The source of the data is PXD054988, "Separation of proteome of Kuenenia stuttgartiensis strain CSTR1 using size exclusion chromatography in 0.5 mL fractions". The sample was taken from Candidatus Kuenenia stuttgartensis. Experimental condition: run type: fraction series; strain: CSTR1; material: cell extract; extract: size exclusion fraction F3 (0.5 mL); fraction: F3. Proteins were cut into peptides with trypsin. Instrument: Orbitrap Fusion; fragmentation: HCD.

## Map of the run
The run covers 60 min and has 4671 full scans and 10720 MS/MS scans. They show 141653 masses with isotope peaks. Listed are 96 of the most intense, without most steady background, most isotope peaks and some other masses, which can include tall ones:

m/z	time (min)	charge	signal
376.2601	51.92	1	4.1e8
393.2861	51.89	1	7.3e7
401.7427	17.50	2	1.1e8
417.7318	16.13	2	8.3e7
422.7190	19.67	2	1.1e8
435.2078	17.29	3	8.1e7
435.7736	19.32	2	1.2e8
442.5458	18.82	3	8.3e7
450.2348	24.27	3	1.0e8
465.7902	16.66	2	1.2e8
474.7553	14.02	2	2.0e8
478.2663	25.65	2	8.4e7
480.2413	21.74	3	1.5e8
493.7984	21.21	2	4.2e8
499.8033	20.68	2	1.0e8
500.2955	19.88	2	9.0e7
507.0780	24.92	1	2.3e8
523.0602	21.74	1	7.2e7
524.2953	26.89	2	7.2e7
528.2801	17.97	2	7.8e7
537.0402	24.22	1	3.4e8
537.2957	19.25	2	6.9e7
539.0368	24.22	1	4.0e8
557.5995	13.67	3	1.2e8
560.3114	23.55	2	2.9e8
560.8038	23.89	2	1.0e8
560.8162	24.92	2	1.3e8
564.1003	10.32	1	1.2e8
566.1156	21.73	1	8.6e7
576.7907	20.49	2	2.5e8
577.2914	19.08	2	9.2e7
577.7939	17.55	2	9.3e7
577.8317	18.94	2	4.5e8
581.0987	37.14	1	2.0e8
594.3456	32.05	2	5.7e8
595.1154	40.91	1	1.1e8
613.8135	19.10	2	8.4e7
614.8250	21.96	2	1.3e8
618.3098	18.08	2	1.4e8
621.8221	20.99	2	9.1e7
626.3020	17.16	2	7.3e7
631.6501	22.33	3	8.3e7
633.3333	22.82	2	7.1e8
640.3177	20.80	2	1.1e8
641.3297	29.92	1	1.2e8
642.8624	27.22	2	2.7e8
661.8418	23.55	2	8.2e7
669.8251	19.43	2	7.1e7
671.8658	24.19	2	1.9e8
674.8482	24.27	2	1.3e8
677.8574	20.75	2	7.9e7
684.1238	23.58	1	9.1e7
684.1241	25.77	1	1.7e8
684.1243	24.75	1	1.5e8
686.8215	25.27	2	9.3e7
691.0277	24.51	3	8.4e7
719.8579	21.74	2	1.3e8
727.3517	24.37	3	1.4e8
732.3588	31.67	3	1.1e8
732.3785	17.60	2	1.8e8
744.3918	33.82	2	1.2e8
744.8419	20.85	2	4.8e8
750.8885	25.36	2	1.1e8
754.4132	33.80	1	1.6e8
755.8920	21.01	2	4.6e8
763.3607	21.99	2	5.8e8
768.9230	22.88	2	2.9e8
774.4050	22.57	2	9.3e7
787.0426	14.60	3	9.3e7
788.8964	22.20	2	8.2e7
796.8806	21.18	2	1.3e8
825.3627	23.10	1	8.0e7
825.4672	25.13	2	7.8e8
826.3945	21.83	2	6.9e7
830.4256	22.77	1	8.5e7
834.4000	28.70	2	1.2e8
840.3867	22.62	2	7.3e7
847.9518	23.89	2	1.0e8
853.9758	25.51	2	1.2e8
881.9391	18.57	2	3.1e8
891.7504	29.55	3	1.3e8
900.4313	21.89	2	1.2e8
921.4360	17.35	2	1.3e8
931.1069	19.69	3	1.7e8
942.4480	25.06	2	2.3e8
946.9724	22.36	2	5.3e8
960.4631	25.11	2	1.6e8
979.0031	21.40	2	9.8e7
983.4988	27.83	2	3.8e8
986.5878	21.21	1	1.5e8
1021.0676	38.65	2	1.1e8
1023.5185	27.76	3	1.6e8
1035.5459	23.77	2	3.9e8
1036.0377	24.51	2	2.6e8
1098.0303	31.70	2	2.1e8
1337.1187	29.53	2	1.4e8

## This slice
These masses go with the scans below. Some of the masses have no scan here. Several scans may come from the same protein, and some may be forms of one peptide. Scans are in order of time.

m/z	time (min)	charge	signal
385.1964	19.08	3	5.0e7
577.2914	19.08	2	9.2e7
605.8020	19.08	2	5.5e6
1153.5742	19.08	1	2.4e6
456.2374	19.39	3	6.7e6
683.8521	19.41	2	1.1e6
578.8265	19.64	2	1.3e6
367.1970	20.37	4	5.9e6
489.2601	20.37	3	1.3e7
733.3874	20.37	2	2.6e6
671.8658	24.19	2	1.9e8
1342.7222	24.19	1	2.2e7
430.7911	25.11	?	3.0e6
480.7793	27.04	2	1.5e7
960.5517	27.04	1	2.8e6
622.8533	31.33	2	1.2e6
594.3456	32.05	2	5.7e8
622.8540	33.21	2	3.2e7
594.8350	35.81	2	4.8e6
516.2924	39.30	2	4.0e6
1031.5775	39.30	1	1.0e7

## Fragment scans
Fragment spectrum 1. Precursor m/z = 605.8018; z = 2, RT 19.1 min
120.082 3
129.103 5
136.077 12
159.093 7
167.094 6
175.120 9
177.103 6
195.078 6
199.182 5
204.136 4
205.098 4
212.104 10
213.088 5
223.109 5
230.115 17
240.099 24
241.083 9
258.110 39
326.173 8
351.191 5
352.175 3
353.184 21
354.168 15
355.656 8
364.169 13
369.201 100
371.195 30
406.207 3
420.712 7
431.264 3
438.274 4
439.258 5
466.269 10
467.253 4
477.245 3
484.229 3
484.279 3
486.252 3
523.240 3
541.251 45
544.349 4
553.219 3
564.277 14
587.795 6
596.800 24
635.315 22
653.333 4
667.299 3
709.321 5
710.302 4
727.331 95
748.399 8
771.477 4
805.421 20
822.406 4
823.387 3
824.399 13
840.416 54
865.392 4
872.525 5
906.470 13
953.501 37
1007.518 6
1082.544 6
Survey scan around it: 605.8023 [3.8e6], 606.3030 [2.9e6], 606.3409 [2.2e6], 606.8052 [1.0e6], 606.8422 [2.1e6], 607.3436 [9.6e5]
ID: QEIIWGDH[Carbamidomethyl]R - fair, 75%
Source protein: Cation-specific pore-forming outer membrane protein (OMP) (KsCSTR_06200, A0A6G7GL03, Kuenenia stuttgartiensis), if the peptide is right
Peak annotations: 369.20 [y2]; 727.33 [y5]; 840.42 [y6]; 541.25 [y4]; 258.11 [b2]; 953.50 [y7]; 371.20 [b3]; 596.80 [precursor-H2O++]; 240.10 [b2-H2O]; 353.18 [b3-H2O]; 230.12 [a2]; 354.17 [b3-NH3]; 824.40 [b7-H2O]; 364.17 [y5++]; 466.27 [b4-H2O]; 175.12 [y1]; 241.08 [b2-NH3]; 355.66 [y5-NH3++]; 420.71 [y6++]; 159.09 [imm. W]; 1082.54 [y8]; 709.32 [y5-H2O]; 351.19 [y2-H2O]; 467.25 [b4-NH3]; 710.30 [y5-NH3]; 653.33 [b5-NH3]; 822.41 [y6-H2O]; 484.23 [y3]; 484.28 [b4]; 553.22 [WGDH[Carbamidomethyl] internal]; 523.24 [y4-H2O]; 352.18 [y2-NH3]; 823.39 [y6-NH3]

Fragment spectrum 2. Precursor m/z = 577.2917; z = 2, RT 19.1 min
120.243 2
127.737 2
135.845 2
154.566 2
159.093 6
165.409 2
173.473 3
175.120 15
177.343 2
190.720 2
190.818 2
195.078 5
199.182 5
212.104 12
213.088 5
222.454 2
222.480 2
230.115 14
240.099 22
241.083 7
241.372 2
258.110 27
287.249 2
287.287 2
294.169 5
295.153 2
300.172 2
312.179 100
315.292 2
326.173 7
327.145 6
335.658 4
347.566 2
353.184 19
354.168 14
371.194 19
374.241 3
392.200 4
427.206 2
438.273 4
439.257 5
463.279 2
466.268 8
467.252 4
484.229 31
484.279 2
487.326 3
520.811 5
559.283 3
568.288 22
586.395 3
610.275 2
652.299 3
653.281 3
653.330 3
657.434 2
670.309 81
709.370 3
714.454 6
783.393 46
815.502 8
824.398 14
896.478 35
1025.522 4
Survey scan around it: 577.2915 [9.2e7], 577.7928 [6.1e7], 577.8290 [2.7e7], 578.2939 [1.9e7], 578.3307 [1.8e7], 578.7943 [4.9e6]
ID: QEIIWGDHR - firm, 99%
Source protein: Cation-specific pore-forming outer membrane protein (OMP) (KsCSTR_06200, A0A6G7GL03, Kuenenia stuttgartiensis)
Peak annotations: 312.18 [y2]; 670.31 [y5]; 783.39 [y6]; 896.48 [y7]; 484.23 [y4]; 258.11 [b2]; 240.10 [b2-H2O]; 568.29 [precursor-H2O++]; 353.18 [b3-H2O]; 371.19 [b3]; 175.12 [y1]; 824.40 [b7-H2O]; 354.17 [b3-NH3]; 230.12 [a2]; 466.27 [b4-H2O]; 241.08 [b2-NH3]; 159.09 [imm. W]; 327.15 [y5-NH3++]; 294.17 [y2-H2O]; 335.66 [y5++]; 1025.52 [y8]; 467.25 [b4-NH3]; 392.20 [y6++]; 653.28 [y5-NH3]; 652.30 [y5-H2O]; 653.33 [b5-NH3]; 709.37 [b6-H2O]; 427.21 [y3]; 295.15 [y2-NH3]; 484.28 [b4]; 300.17 [IW internal]
Apparently also in the isolation window: NPQTGAVINIK/2 at m/z 577.83, with 212.10 [b2]; 374.24 [y3]; 487.33 [y4]; 586.40 [y5]; 657.43 [y6]; 714.45 [y7]; 815.50 [y8]

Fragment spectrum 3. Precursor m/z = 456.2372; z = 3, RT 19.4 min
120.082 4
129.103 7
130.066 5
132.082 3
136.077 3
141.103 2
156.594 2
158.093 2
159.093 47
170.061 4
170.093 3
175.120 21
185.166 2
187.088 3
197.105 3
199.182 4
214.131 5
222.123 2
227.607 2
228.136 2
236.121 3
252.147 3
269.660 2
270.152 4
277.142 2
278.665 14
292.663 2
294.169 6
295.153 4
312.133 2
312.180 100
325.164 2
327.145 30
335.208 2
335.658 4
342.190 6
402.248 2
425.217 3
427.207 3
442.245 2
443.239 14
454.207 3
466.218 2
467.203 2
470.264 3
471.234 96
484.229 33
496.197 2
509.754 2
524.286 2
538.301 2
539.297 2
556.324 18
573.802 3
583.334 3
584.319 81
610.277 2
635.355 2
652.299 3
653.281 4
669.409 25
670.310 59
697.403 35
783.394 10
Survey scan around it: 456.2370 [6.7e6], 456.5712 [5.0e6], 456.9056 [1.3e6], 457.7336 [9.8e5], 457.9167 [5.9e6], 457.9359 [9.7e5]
Against scan 2, the neutral mass is about 213.12 Da heavier. The peaks in common include scan 2's y1, y2, y3, y4, y5, y5++ and y6. Moved by the same mass: scan 2's b2 to 471.23 (b4 here), b3 to 584.32 (b5 here), b4 to 697.40 (b6 here).
ID: GRQEIIWGDHR - firm, 99%
Source protein: Cation-specific pore-forming outer membrane protein (OMP) (KsCSTR_06200, A0A6G7GL03, Kuenenia stuttgartiensis)
Peak annotations: 312.18 [y2]; 471.23 [b4]; 584.32 [b5]; 670.31 [y5]; 159.09 [imm. W]; 697.40 [b6]; 484.23 [y4]; 327.15 [y5-NH3++]; 669.41 [a6]; 175.12 [y1]; 556.32 [a5]; 443.24 [a4]; 783.39 [y6]; 342.19 [b3]; 294.17 [y2-H2O]; 214.13 [b2]; 335.66 [y5++]; 295.15 [y2-NH3]; 653.28 [y5-NH3]; 197.11 [b2-NH3]; 652.30 [y5-H2O]; 454.21 [b4-NH3]; 236.12 [b4++]; 427.21 [y3]; 156.59 [y2++]; 292.66 [b5++]; 227.61 [b4-NH3++]; 496.20 [WGDH internal]; 466.22 [y4-H2O]; 158.09 [y1-NH3]; 325.16 [b3-NH3]; 467.20 [y4-NH3]; 442.25 [b7++]

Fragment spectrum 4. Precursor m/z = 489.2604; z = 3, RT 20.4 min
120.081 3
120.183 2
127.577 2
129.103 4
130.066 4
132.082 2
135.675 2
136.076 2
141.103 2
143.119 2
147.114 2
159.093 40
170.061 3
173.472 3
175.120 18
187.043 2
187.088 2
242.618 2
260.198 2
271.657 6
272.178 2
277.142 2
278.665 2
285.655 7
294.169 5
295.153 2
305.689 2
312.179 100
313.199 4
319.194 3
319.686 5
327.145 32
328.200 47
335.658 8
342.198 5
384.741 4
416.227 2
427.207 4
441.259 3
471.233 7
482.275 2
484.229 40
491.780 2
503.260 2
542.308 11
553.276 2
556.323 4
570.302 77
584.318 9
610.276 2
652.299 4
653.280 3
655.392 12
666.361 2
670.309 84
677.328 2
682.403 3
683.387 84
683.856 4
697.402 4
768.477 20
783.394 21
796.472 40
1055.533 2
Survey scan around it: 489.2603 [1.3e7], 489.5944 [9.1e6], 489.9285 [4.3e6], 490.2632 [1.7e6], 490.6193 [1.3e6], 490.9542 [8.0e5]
Against scan 3, the neutral mass is about 99.07 Da heavier. The peaks in common include scan 3's y1, y2, y3, y4, y5, y5++ and y6. Shifted by that mass, divided by the ion's charge: scan 3's b2 to 313.20 (b3 here), b3 to 441.26 (b4 here), b4 to 570.30 (b5 here), b4++ to 285.66 (b5++ here), b5 to 683.39 (b6 here).
ID: VGRQEIIWGDHR - firm, 99%
Source protein: Cation-specific pore-forming outer membrane protein (OMP) (KsCSTR_06200, A0A6G7GL03, Kuenenia stuttgartiensis)
Peak annotations: 312.18 [y2]; 683.39 [b6]; 670.31 [y5]; 570.30 [b5]; 796.47 [b7]; 159.09 [imm. W]; 484.23 [y4]; 327.15 [y5-NH3++]; 783.39 [y6]; 768.48 [a7]; 175.12 [y1]; 655.39 [a6]; 542.31 [a5]; 335.66 [y5++]; 285.66 [b5++]; 471.23 [GRQE internal]; 342.20 [b6++]; 294.17 [y2-H2O]; 129.10 [a2]; 683.86 [y11++]; 427.21 [y3]; 313.20 [b3]; 652.30 [y5-H2O]; 653.28 [y5-NH3]; 441.26 [b4]; 491.78 [b8++]; 295.15 [y2-NH3]; 242.62 [y4++]; 277.14 [b5-NH3++]; 666.36 [b6-NH3]; 553.28 [b5-NH3]

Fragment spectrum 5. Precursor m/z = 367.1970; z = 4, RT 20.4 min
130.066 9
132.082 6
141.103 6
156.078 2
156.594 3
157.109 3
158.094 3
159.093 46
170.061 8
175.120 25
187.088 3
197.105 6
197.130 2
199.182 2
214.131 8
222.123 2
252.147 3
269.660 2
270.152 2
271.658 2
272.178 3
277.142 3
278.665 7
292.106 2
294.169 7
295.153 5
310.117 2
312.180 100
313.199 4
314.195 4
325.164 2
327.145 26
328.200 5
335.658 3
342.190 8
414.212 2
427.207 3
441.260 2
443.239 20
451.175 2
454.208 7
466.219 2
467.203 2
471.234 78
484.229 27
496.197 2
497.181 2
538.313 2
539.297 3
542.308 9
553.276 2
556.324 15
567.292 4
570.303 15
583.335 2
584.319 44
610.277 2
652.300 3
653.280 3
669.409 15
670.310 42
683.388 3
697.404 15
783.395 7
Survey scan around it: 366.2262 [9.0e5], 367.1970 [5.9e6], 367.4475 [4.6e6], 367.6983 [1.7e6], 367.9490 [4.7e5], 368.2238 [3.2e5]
Same neutral mass as scan 4, in a different charge state and at about the same time. Recurring here: that scan's b6, y1, y2, y3, y4, y5, y5++ and y6.
ID: VGRQEIIWGDHR - firm, 99%
Source protein: Cation-specific pore-forming outer membrane protein (OMP) (KsCSTR_06200, A0A6G7GL03, Kuenenia stuttgartiensis)
Peak annotations: 312.18 [y2]; 471.23 [GRQE internal]; 159.09 [imm. W]; 670.31 [y5]; 484.23 [y4]; 327.15 [y5-NH3++]; 175.12 [y1]; 570.30 [b5]; 542.31 [a5]; 342.19 [GRQ internal]; 214.13 [GR internal]; 294.17 [y2-H2O]; 783.40 [y6]; 295.15 [y2-NH3]; 313.20 [b3]; 652.30 [y5-H2O]; 277.14 [b5-NH3++]; 683.39 [b6]; 156.59 [y2++]; 158.09 [y1-NH3]; 335.66 [y5++]; 653.28 [y5-NH3]; 157.11 [y1-H2O]; 427.21 [y3]; 467.20 [y4-NH3]; 441.26 [b4]; 466.22 [y4-H2O]; 496.20 [WGDH internal]; 414.21 [RQE internal]; 310.12 [GDH internal]; 553.28 [b5-NH3]

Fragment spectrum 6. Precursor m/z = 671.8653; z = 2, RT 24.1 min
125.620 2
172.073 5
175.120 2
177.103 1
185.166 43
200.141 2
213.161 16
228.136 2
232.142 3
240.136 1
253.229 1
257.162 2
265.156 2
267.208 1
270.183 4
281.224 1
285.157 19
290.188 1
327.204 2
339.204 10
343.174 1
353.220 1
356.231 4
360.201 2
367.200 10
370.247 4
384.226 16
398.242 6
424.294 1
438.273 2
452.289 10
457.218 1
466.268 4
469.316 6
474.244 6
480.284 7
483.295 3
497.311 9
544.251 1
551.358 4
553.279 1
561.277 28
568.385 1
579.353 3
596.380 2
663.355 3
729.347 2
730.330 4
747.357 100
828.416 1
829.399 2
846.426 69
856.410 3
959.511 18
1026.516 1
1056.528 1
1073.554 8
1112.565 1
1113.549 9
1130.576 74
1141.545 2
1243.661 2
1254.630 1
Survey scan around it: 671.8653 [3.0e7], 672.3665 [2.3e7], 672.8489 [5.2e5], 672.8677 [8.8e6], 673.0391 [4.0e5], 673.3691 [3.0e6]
ID: VIGNLVWSNQGR - firm, 99%
Source protein: Cation-specific pore-forming outer membrane protein (OMP) (KsCSTR_06200, A0A6G7GL03, Kuenenia stuttgartiensis)
Peak annotations: 747.36 [y6]; 1130.58 [y10]; 846.43 [y7]; 185.17 [a2]; 561.28 [y5]; 285.16 [IGN internal]; 959.51 [y8]; 384.23 [b4]; 213.16 [b2]; 367.20 [b4-NH3]; 497.31 [b5]; 1113.55 [y10-NH3]; 1073.55 [y9]; 480.28 [b5-NH3]; 474.24 [y4]; 398.24 [IGNL internal]; 469.32 [a5]; 172.07 [GN internal]; 270.18 [b3]; 730.33 [y6-NH3]; 356.23 [a4]; 232.14 [y2]; 579.35 [b6-NH3]; 663.36 [precursor-NH3++]; 175.12 [y1]; 1243.66 [y11]; 729.35 [y6-H2O]; 596.38 [b6]; 360.20 [y3]; 228.14 [NL internal]; 327.20 [NLV internal]; 829.40 [y7-NH3]; 200.14 [NL-CO internal]; 544.25 [y5-NH3]; 457.22 [y4-NH3]; 568.39 [a6]; 1112.57 [y10-H2O]; 343.17 [y3-NH3]; 828.42 [y7-H2O]; 1056.53 [y9-NH3]

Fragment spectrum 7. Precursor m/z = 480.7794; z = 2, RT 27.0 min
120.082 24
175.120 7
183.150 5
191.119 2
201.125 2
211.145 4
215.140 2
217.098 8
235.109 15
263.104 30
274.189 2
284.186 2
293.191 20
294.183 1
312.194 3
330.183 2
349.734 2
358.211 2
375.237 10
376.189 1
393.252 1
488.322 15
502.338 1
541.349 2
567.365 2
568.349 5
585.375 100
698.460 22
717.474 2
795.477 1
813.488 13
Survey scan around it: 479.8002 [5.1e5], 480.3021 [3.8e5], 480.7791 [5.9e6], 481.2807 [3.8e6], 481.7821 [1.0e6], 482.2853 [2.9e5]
ID: FDLPLTVR - firm, 99%
Source protein: Cation-specific pore-forming outer membrane protein (OMP) (KsCSTR_06200, A0A6G7GL03, Kuenenia stuttgartiensis)
Peak annotations: 585.38 [y5]; 263.10 [b2]; 120.08 [imm. F]; 698.46 [y6]; 293.19 [y5++]; 235.11 [a2]; 488.32 [y4]; 813.49 [y7]; 375.24 [y3]; 175.12 [y1]; 183.15 [LP-CO internal]; 568.35 [y5-NH3]; 211.15 [LP internal]; 312.19 [PLT internal]; 567.37 [y5-H2O]; 201.13 [TV internal]; 215.14 [LT internal]; 358.21 [y3-NH3]; 349.73 [y6++]; 274.19 [y2]; 284.19 [y5-H2O++]; 294.18 [PLT-H2O internal]; 795.48 [y7-H2O]; 376.19 [b3]

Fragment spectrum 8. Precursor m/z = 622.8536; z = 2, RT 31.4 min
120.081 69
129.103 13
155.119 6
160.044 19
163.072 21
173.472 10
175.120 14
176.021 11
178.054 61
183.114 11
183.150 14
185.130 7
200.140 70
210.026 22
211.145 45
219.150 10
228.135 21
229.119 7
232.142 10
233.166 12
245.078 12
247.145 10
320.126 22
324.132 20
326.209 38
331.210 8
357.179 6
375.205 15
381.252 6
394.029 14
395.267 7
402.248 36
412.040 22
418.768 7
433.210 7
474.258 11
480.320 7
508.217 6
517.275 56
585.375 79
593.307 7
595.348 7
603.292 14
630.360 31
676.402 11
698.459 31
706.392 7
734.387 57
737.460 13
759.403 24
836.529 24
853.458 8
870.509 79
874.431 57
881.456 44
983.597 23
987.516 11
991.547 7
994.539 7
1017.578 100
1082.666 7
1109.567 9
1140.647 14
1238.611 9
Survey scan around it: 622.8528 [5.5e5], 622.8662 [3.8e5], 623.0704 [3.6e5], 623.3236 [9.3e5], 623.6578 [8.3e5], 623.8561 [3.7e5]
Compared with scan 7, the neutral mass is about 284.15 Da heavier. The peaks in common include scan 7's y1, y5 and y6.
ID: NLFD[Carbamidomethyl]LPLTVR - good, 90%
Source protein: Cation-specific pore-forming outer membrane protein (OMP) (KsCSTR_06200, A0A6G7GL03, Kuenenia stuttgartiensis)
Peak annotations: 1017.58 [y8]; 585.38 [y5]; 870.51 [y7]; 200.14 [a2]; 120.08 [imm. F]; 698.46 [y6]; 228.14 [b2]; 375.21 [b3]; 175.12 [y1]; 853.46 [b7-NH3]; 433.21 [LFD[Carbamidomethyl] internal]

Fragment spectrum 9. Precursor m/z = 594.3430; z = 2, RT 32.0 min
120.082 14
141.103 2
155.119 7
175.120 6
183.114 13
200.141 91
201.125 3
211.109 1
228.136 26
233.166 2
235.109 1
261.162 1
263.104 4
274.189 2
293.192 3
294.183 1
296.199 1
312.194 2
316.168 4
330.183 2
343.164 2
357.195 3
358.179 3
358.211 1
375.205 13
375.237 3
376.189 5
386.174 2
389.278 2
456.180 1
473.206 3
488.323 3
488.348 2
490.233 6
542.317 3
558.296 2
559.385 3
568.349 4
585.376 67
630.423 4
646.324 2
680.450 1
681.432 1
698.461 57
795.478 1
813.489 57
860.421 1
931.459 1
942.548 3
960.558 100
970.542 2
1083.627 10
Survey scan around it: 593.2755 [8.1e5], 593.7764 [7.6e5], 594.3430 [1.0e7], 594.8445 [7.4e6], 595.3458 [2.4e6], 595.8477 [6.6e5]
Compared with scan 8, the neutral mass is about 57.02 Da lighter. Recurring here: scan 8's b2, b3, y1, y5 and y6. Moved by the same mass: that scan's y7 to 813.49, y8 to 960.56.
ID: NLFDLPLTVR - firm, 99%
Source protein: Cation-specific pore-forming outer membrane protein (OMP) (KsCSTR_06200, A0A6G7GL03, Kuenenia stuttgartiensis)
Peak annotations: 960.56 [y8]; 200.14 [a2]; 585.38 [y5]; 698.46 [y6]; 813.49 [y7]; 228.14 [b2]; 120.08 [imm. F]; 183.11 [TV-H2O internal]; 375.21 [b3]; 175.12 [y1]; 490.23 [b4]; 376.19 [LFD internal]; 568.35 [y5-NH3]; 263.10 [FD internal]; 358.18 [b3-NH3]; 201.13 [TV internal]; 375.24 [y3]; 473.21 [b4-NH3]; 293.19 [y5++]; 942.55 [y8-H2O]; 488.32 [y4]; 357.20 [b3-H2O]; 233.17 [LF-CO internal]; 274.19 [y2]; 312.19 [PLT internal]; 795.48 [y7-H2O]; 358.21 [y3-NH3]; 680.45 [y6-H2O]; 211.11 [b2-NH3]; 261.16 [LF internal]; 294.18 [PLT-H2O internal]; 681.43 [y6-NH3]; 235.11 [FD-CO internal]

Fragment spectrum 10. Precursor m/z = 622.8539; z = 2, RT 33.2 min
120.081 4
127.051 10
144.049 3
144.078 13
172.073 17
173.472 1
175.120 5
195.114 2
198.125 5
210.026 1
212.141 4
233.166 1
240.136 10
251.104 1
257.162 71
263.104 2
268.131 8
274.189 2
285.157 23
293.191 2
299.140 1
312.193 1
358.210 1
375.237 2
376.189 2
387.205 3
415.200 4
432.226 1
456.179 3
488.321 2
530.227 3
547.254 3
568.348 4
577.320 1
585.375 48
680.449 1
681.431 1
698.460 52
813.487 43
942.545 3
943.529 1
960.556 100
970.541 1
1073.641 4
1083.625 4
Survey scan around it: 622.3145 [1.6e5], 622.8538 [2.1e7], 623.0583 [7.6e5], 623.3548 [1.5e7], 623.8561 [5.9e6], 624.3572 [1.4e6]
The same precursor as scan 8, but 2 min later. A modification may sit on another residue here, which would move the fragments between the two sites. The peaks in common include scan 8's y1, y5 and y6.
ID: [Carbamidomethyl]-NLFDLPLTVR - fair, 75%
Source protein: Cation-specific pore-forming outer membrane protein (OMP) (KsCSTR_06200, A0A6G7GL03, Kuenenia stuttgartiensis), if the peptide is right
Peak annotations: 960.56 [y8]; 257.16 [a2]; 698.46 [y6]; 585.38 [y5]; 813.49 [y7]; 285.16 [b2]; 172.07 [b1]; 144.08 [a1]; 268.13 [b2-NH3]; 175.12 [y1]; 415.20 [b3-NH3]; 568.35 [y5-NH3]; 1073.64 [y9]; 120.08 [imm. F]; 547.25 [b4]; 530.23 [b4-NH3]; 942.55 [y8-H2O]; 375.24 [y3]; 376.19 [LFD internal]; 488.32 [y4]; 263.10 [FD internal]; 293.19 [y5++]; 274.19 [y2]; 312.19 [PLT internal]; 358.21 [y3-NH3]; 681.43 [y6-NH3]; 943.53 [y8-NH3]; 432.23 [b3]; 680.45 [y6-H2O]

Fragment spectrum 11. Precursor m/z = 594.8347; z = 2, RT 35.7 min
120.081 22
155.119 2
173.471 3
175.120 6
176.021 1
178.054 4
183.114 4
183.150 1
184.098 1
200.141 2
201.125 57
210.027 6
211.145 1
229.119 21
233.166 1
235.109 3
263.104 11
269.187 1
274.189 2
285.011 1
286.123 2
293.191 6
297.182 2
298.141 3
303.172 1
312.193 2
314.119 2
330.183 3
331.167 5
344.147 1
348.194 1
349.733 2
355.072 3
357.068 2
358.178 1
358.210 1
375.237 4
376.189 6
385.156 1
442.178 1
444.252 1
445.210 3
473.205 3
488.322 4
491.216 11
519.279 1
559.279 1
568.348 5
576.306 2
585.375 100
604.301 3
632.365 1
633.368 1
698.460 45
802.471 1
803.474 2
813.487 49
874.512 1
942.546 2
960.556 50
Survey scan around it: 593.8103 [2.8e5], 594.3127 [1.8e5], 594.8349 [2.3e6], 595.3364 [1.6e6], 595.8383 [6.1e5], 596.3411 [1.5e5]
Relative to scan 9, this peptide measures about 0.98 Da heavier. Recurring here: scan 9's y2, y3, y4, y5, y5++, y6, y7 and y8. Shifted by that mass: scan 9's b2 to 229.12, b3 to 376.19, b4 to 491.22.
ID: N[Deamidated]LFDLPLTVR - firm, 98%
Source protein: Cation-specific pore-forming outer membrane protein (OMP) (KsCSTR_06200, A0A6G7GL03, Kuenenia stuttgartiensis)
Peak annotations: 585.38 [y5]; 201.13 [a2]; 960.56 [y8]; 813.49 [y7]; 698.46 [y6]; 120.08 [imm. F]; 229.12 [b2]; 263.10 [FD internal]; 491.22 [b4]; 293.19 [y5++]; 376.19 [b3]; 175.12 [y1]; 568.35 [y5-NH3]; 488.32 [y4]; 375.24 [y3]; 235.11 [FD-CO internal]; 473.21 [b4-H2O]; 604.30 [b5]; 349.73 [y6++]; 576.31 [a5]; 942.55 [y8-H2O]; 312.19 [PLT internal]; 274.19 [y2]; 358.18 [b3-H2O]; 358.21 [y3-NH3]; 211.15 [LP internal]; 348.19 [a3]; 183.15 [LP-CO internal]

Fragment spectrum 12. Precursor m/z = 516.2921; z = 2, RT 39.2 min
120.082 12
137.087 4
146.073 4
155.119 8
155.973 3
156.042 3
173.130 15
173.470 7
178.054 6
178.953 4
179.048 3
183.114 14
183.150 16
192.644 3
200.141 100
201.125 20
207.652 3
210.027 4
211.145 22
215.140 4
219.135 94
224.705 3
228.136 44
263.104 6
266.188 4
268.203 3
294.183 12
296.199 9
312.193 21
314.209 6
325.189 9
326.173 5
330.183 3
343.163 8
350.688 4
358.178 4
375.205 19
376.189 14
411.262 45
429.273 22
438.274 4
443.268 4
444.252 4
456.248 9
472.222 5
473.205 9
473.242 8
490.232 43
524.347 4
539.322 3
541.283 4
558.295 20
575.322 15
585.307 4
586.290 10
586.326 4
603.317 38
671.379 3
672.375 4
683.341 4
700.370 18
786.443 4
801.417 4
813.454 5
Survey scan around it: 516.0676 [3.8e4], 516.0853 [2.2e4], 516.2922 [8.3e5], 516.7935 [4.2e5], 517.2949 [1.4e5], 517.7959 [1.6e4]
Against scan 9, this peptide measures about 156.10 Da lighter. Recurring here: scan 9's b2, b3 and b4. Shifted by that mass: that scan's y3 to 219.14 (y2 here), y5 to 429.27 (y4 here).
ID: NLFDLPLTV - firm, 99%
Source protein: Cation-specific pore-forming outer membrane protein (OMP) (KsCSTR_06200, A0A6G7GL03, Kuenenia stuttgartiensis)
Peak annotations: 200.14 [a2]; 219.14 [y2]; 411.26 [y4-H2O]; 228.14 [b2]; 490.23 [b4]; 603.32 [b5]; 429.27 [y4]; 211.15 [LP internal]; 312.19 [PLT internal]; 201.13 [y2-H2O]; 375.21 [b3]; 700.37 [b6]; 183.15 [LP-CO internal]; 575.32 [a5]; 376.19 [LFD internal]; 294.18 [PLT-H2O internal]; 120.08 [imm. F]; 586.29 [b5-NH3]; 473.21 [b4-NH3]; 473.24 [FDLP internal]; 314.21 [y3-H2O]; 263.10 [FD internal]; 326.17 [DLP internal]; 472.22 [b4-H2O]; 813.45 [b7]; 672.38 [a6]; 524.35 [y5-H2O]; 786.44 [y7-H2O]; 683.34 [b6-NH3]; 215.14 [LT internal]; 585.31 [b5-H2O]; 358.18 [b3-NH3]

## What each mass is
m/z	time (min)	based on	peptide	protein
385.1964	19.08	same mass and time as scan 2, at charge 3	QEIIWGDHR	Cation-specific pore-forming outer membrane protein (OMP) (A0A6G7GL03)
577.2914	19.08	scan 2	QEIIWGDHR	Cation-specific pore-forming outer membrane protein (OMP) (A0A6G7GL03)
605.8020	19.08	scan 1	QEIIWGDH[Carbamidomethyl]R (uncertain)	Cation-specific pore-forming outer membrane protein (OMP) (A0A6G7GL03), if the peptide is right
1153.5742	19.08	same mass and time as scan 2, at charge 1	QEIIWGDHR	Cation-specific pore-forming outer membrane protein (OMP) (A0A6G7GL03)
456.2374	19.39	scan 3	GRQEIIWGDHR	Cation-specific pore-forming outer membrane protein (OMP) (A0A6G7GL03)
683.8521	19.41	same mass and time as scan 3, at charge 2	GRQEIIWGDHR	Cation-specific pore-forming outer membrane protein (OMP) (A0A6G7GL03)
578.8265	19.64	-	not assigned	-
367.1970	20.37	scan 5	VGRQEIIWGDHR	Cation-specific pore-forming outer membrane protein (OMP) (A0A6G7GL03)
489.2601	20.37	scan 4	VGRQEIIWGDHR	Cation-specific pore-forming outer membrane protein (OMP) (A0A6G7GL03)
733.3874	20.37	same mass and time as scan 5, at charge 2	VGRQEIIWGDHR	Cation-specific pore-forming outer membrane protein (OMP) (A0A6G7GL03)
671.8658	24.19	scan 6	VIGNLVWSNQGR	Cation-specific pore-forming outer membrane protein (OMP) (A0A6G7GL03)
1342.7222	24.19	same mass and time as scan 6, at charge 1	VIGNLVWSNQGR	Cation-specific pore-forming outer membrane protein (OMP) (A0A6G7GL03)
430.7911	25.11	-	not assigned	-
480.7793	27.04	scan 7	FDLPLTVR	Cation-specific pore-forming outer membrane protein (OMP) (A0A6G7GL03)
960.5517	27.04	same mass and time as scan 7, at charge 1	FDLPLTVR	Cation-specific pore-forming outer membrane protein (OMP) (A0A6G7GL03)
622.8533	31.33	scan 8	NLFD[Carbamidomethyl]LPLTVR	Cation-specific pore-forming outer membrane protein (OMP) (A0A6G7GL03)
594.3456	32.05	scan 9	NLFDLPLTVR	Cation-specific pore-forming outer membrane protein (OMP) (A0A6G7GL03)
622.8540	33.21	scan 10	[Carbamidomethyl]-NLFDLPLTVR (uncertain)	Cation-specific pore-forming outer membrane protein (OMP) (A0A6G7GL03), if the peptide is right
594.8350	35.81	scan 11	N[Deamidated]LFDLPLTVR	Cation-specific pore-forming outer membrane protein (OMP) (A0A6G7GL03)
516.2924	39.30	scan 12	NLFDLPLTV	Cation-specific pore-forming outer membrane protein (OMP) (A0A6G7GL03)
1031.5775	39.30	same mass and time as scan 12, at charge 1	NLFDLPLTV	Cation-specific pore-forming outer membrane protein (OMP) (A0A6G7GL03)

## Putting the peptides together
- Scans 2, 3, 4, 5, 6, 7, 8, 9, 11 and 12: 7 peptides of Cation-specific pore-forming outer membrane protein (OMP) (KsCSTR_06200, A0A6G7GL03, Kuenenia stuttgartiensis). These scans cover residues 227-260 of its 556 residues. Scans 1 and 10 may belong here too.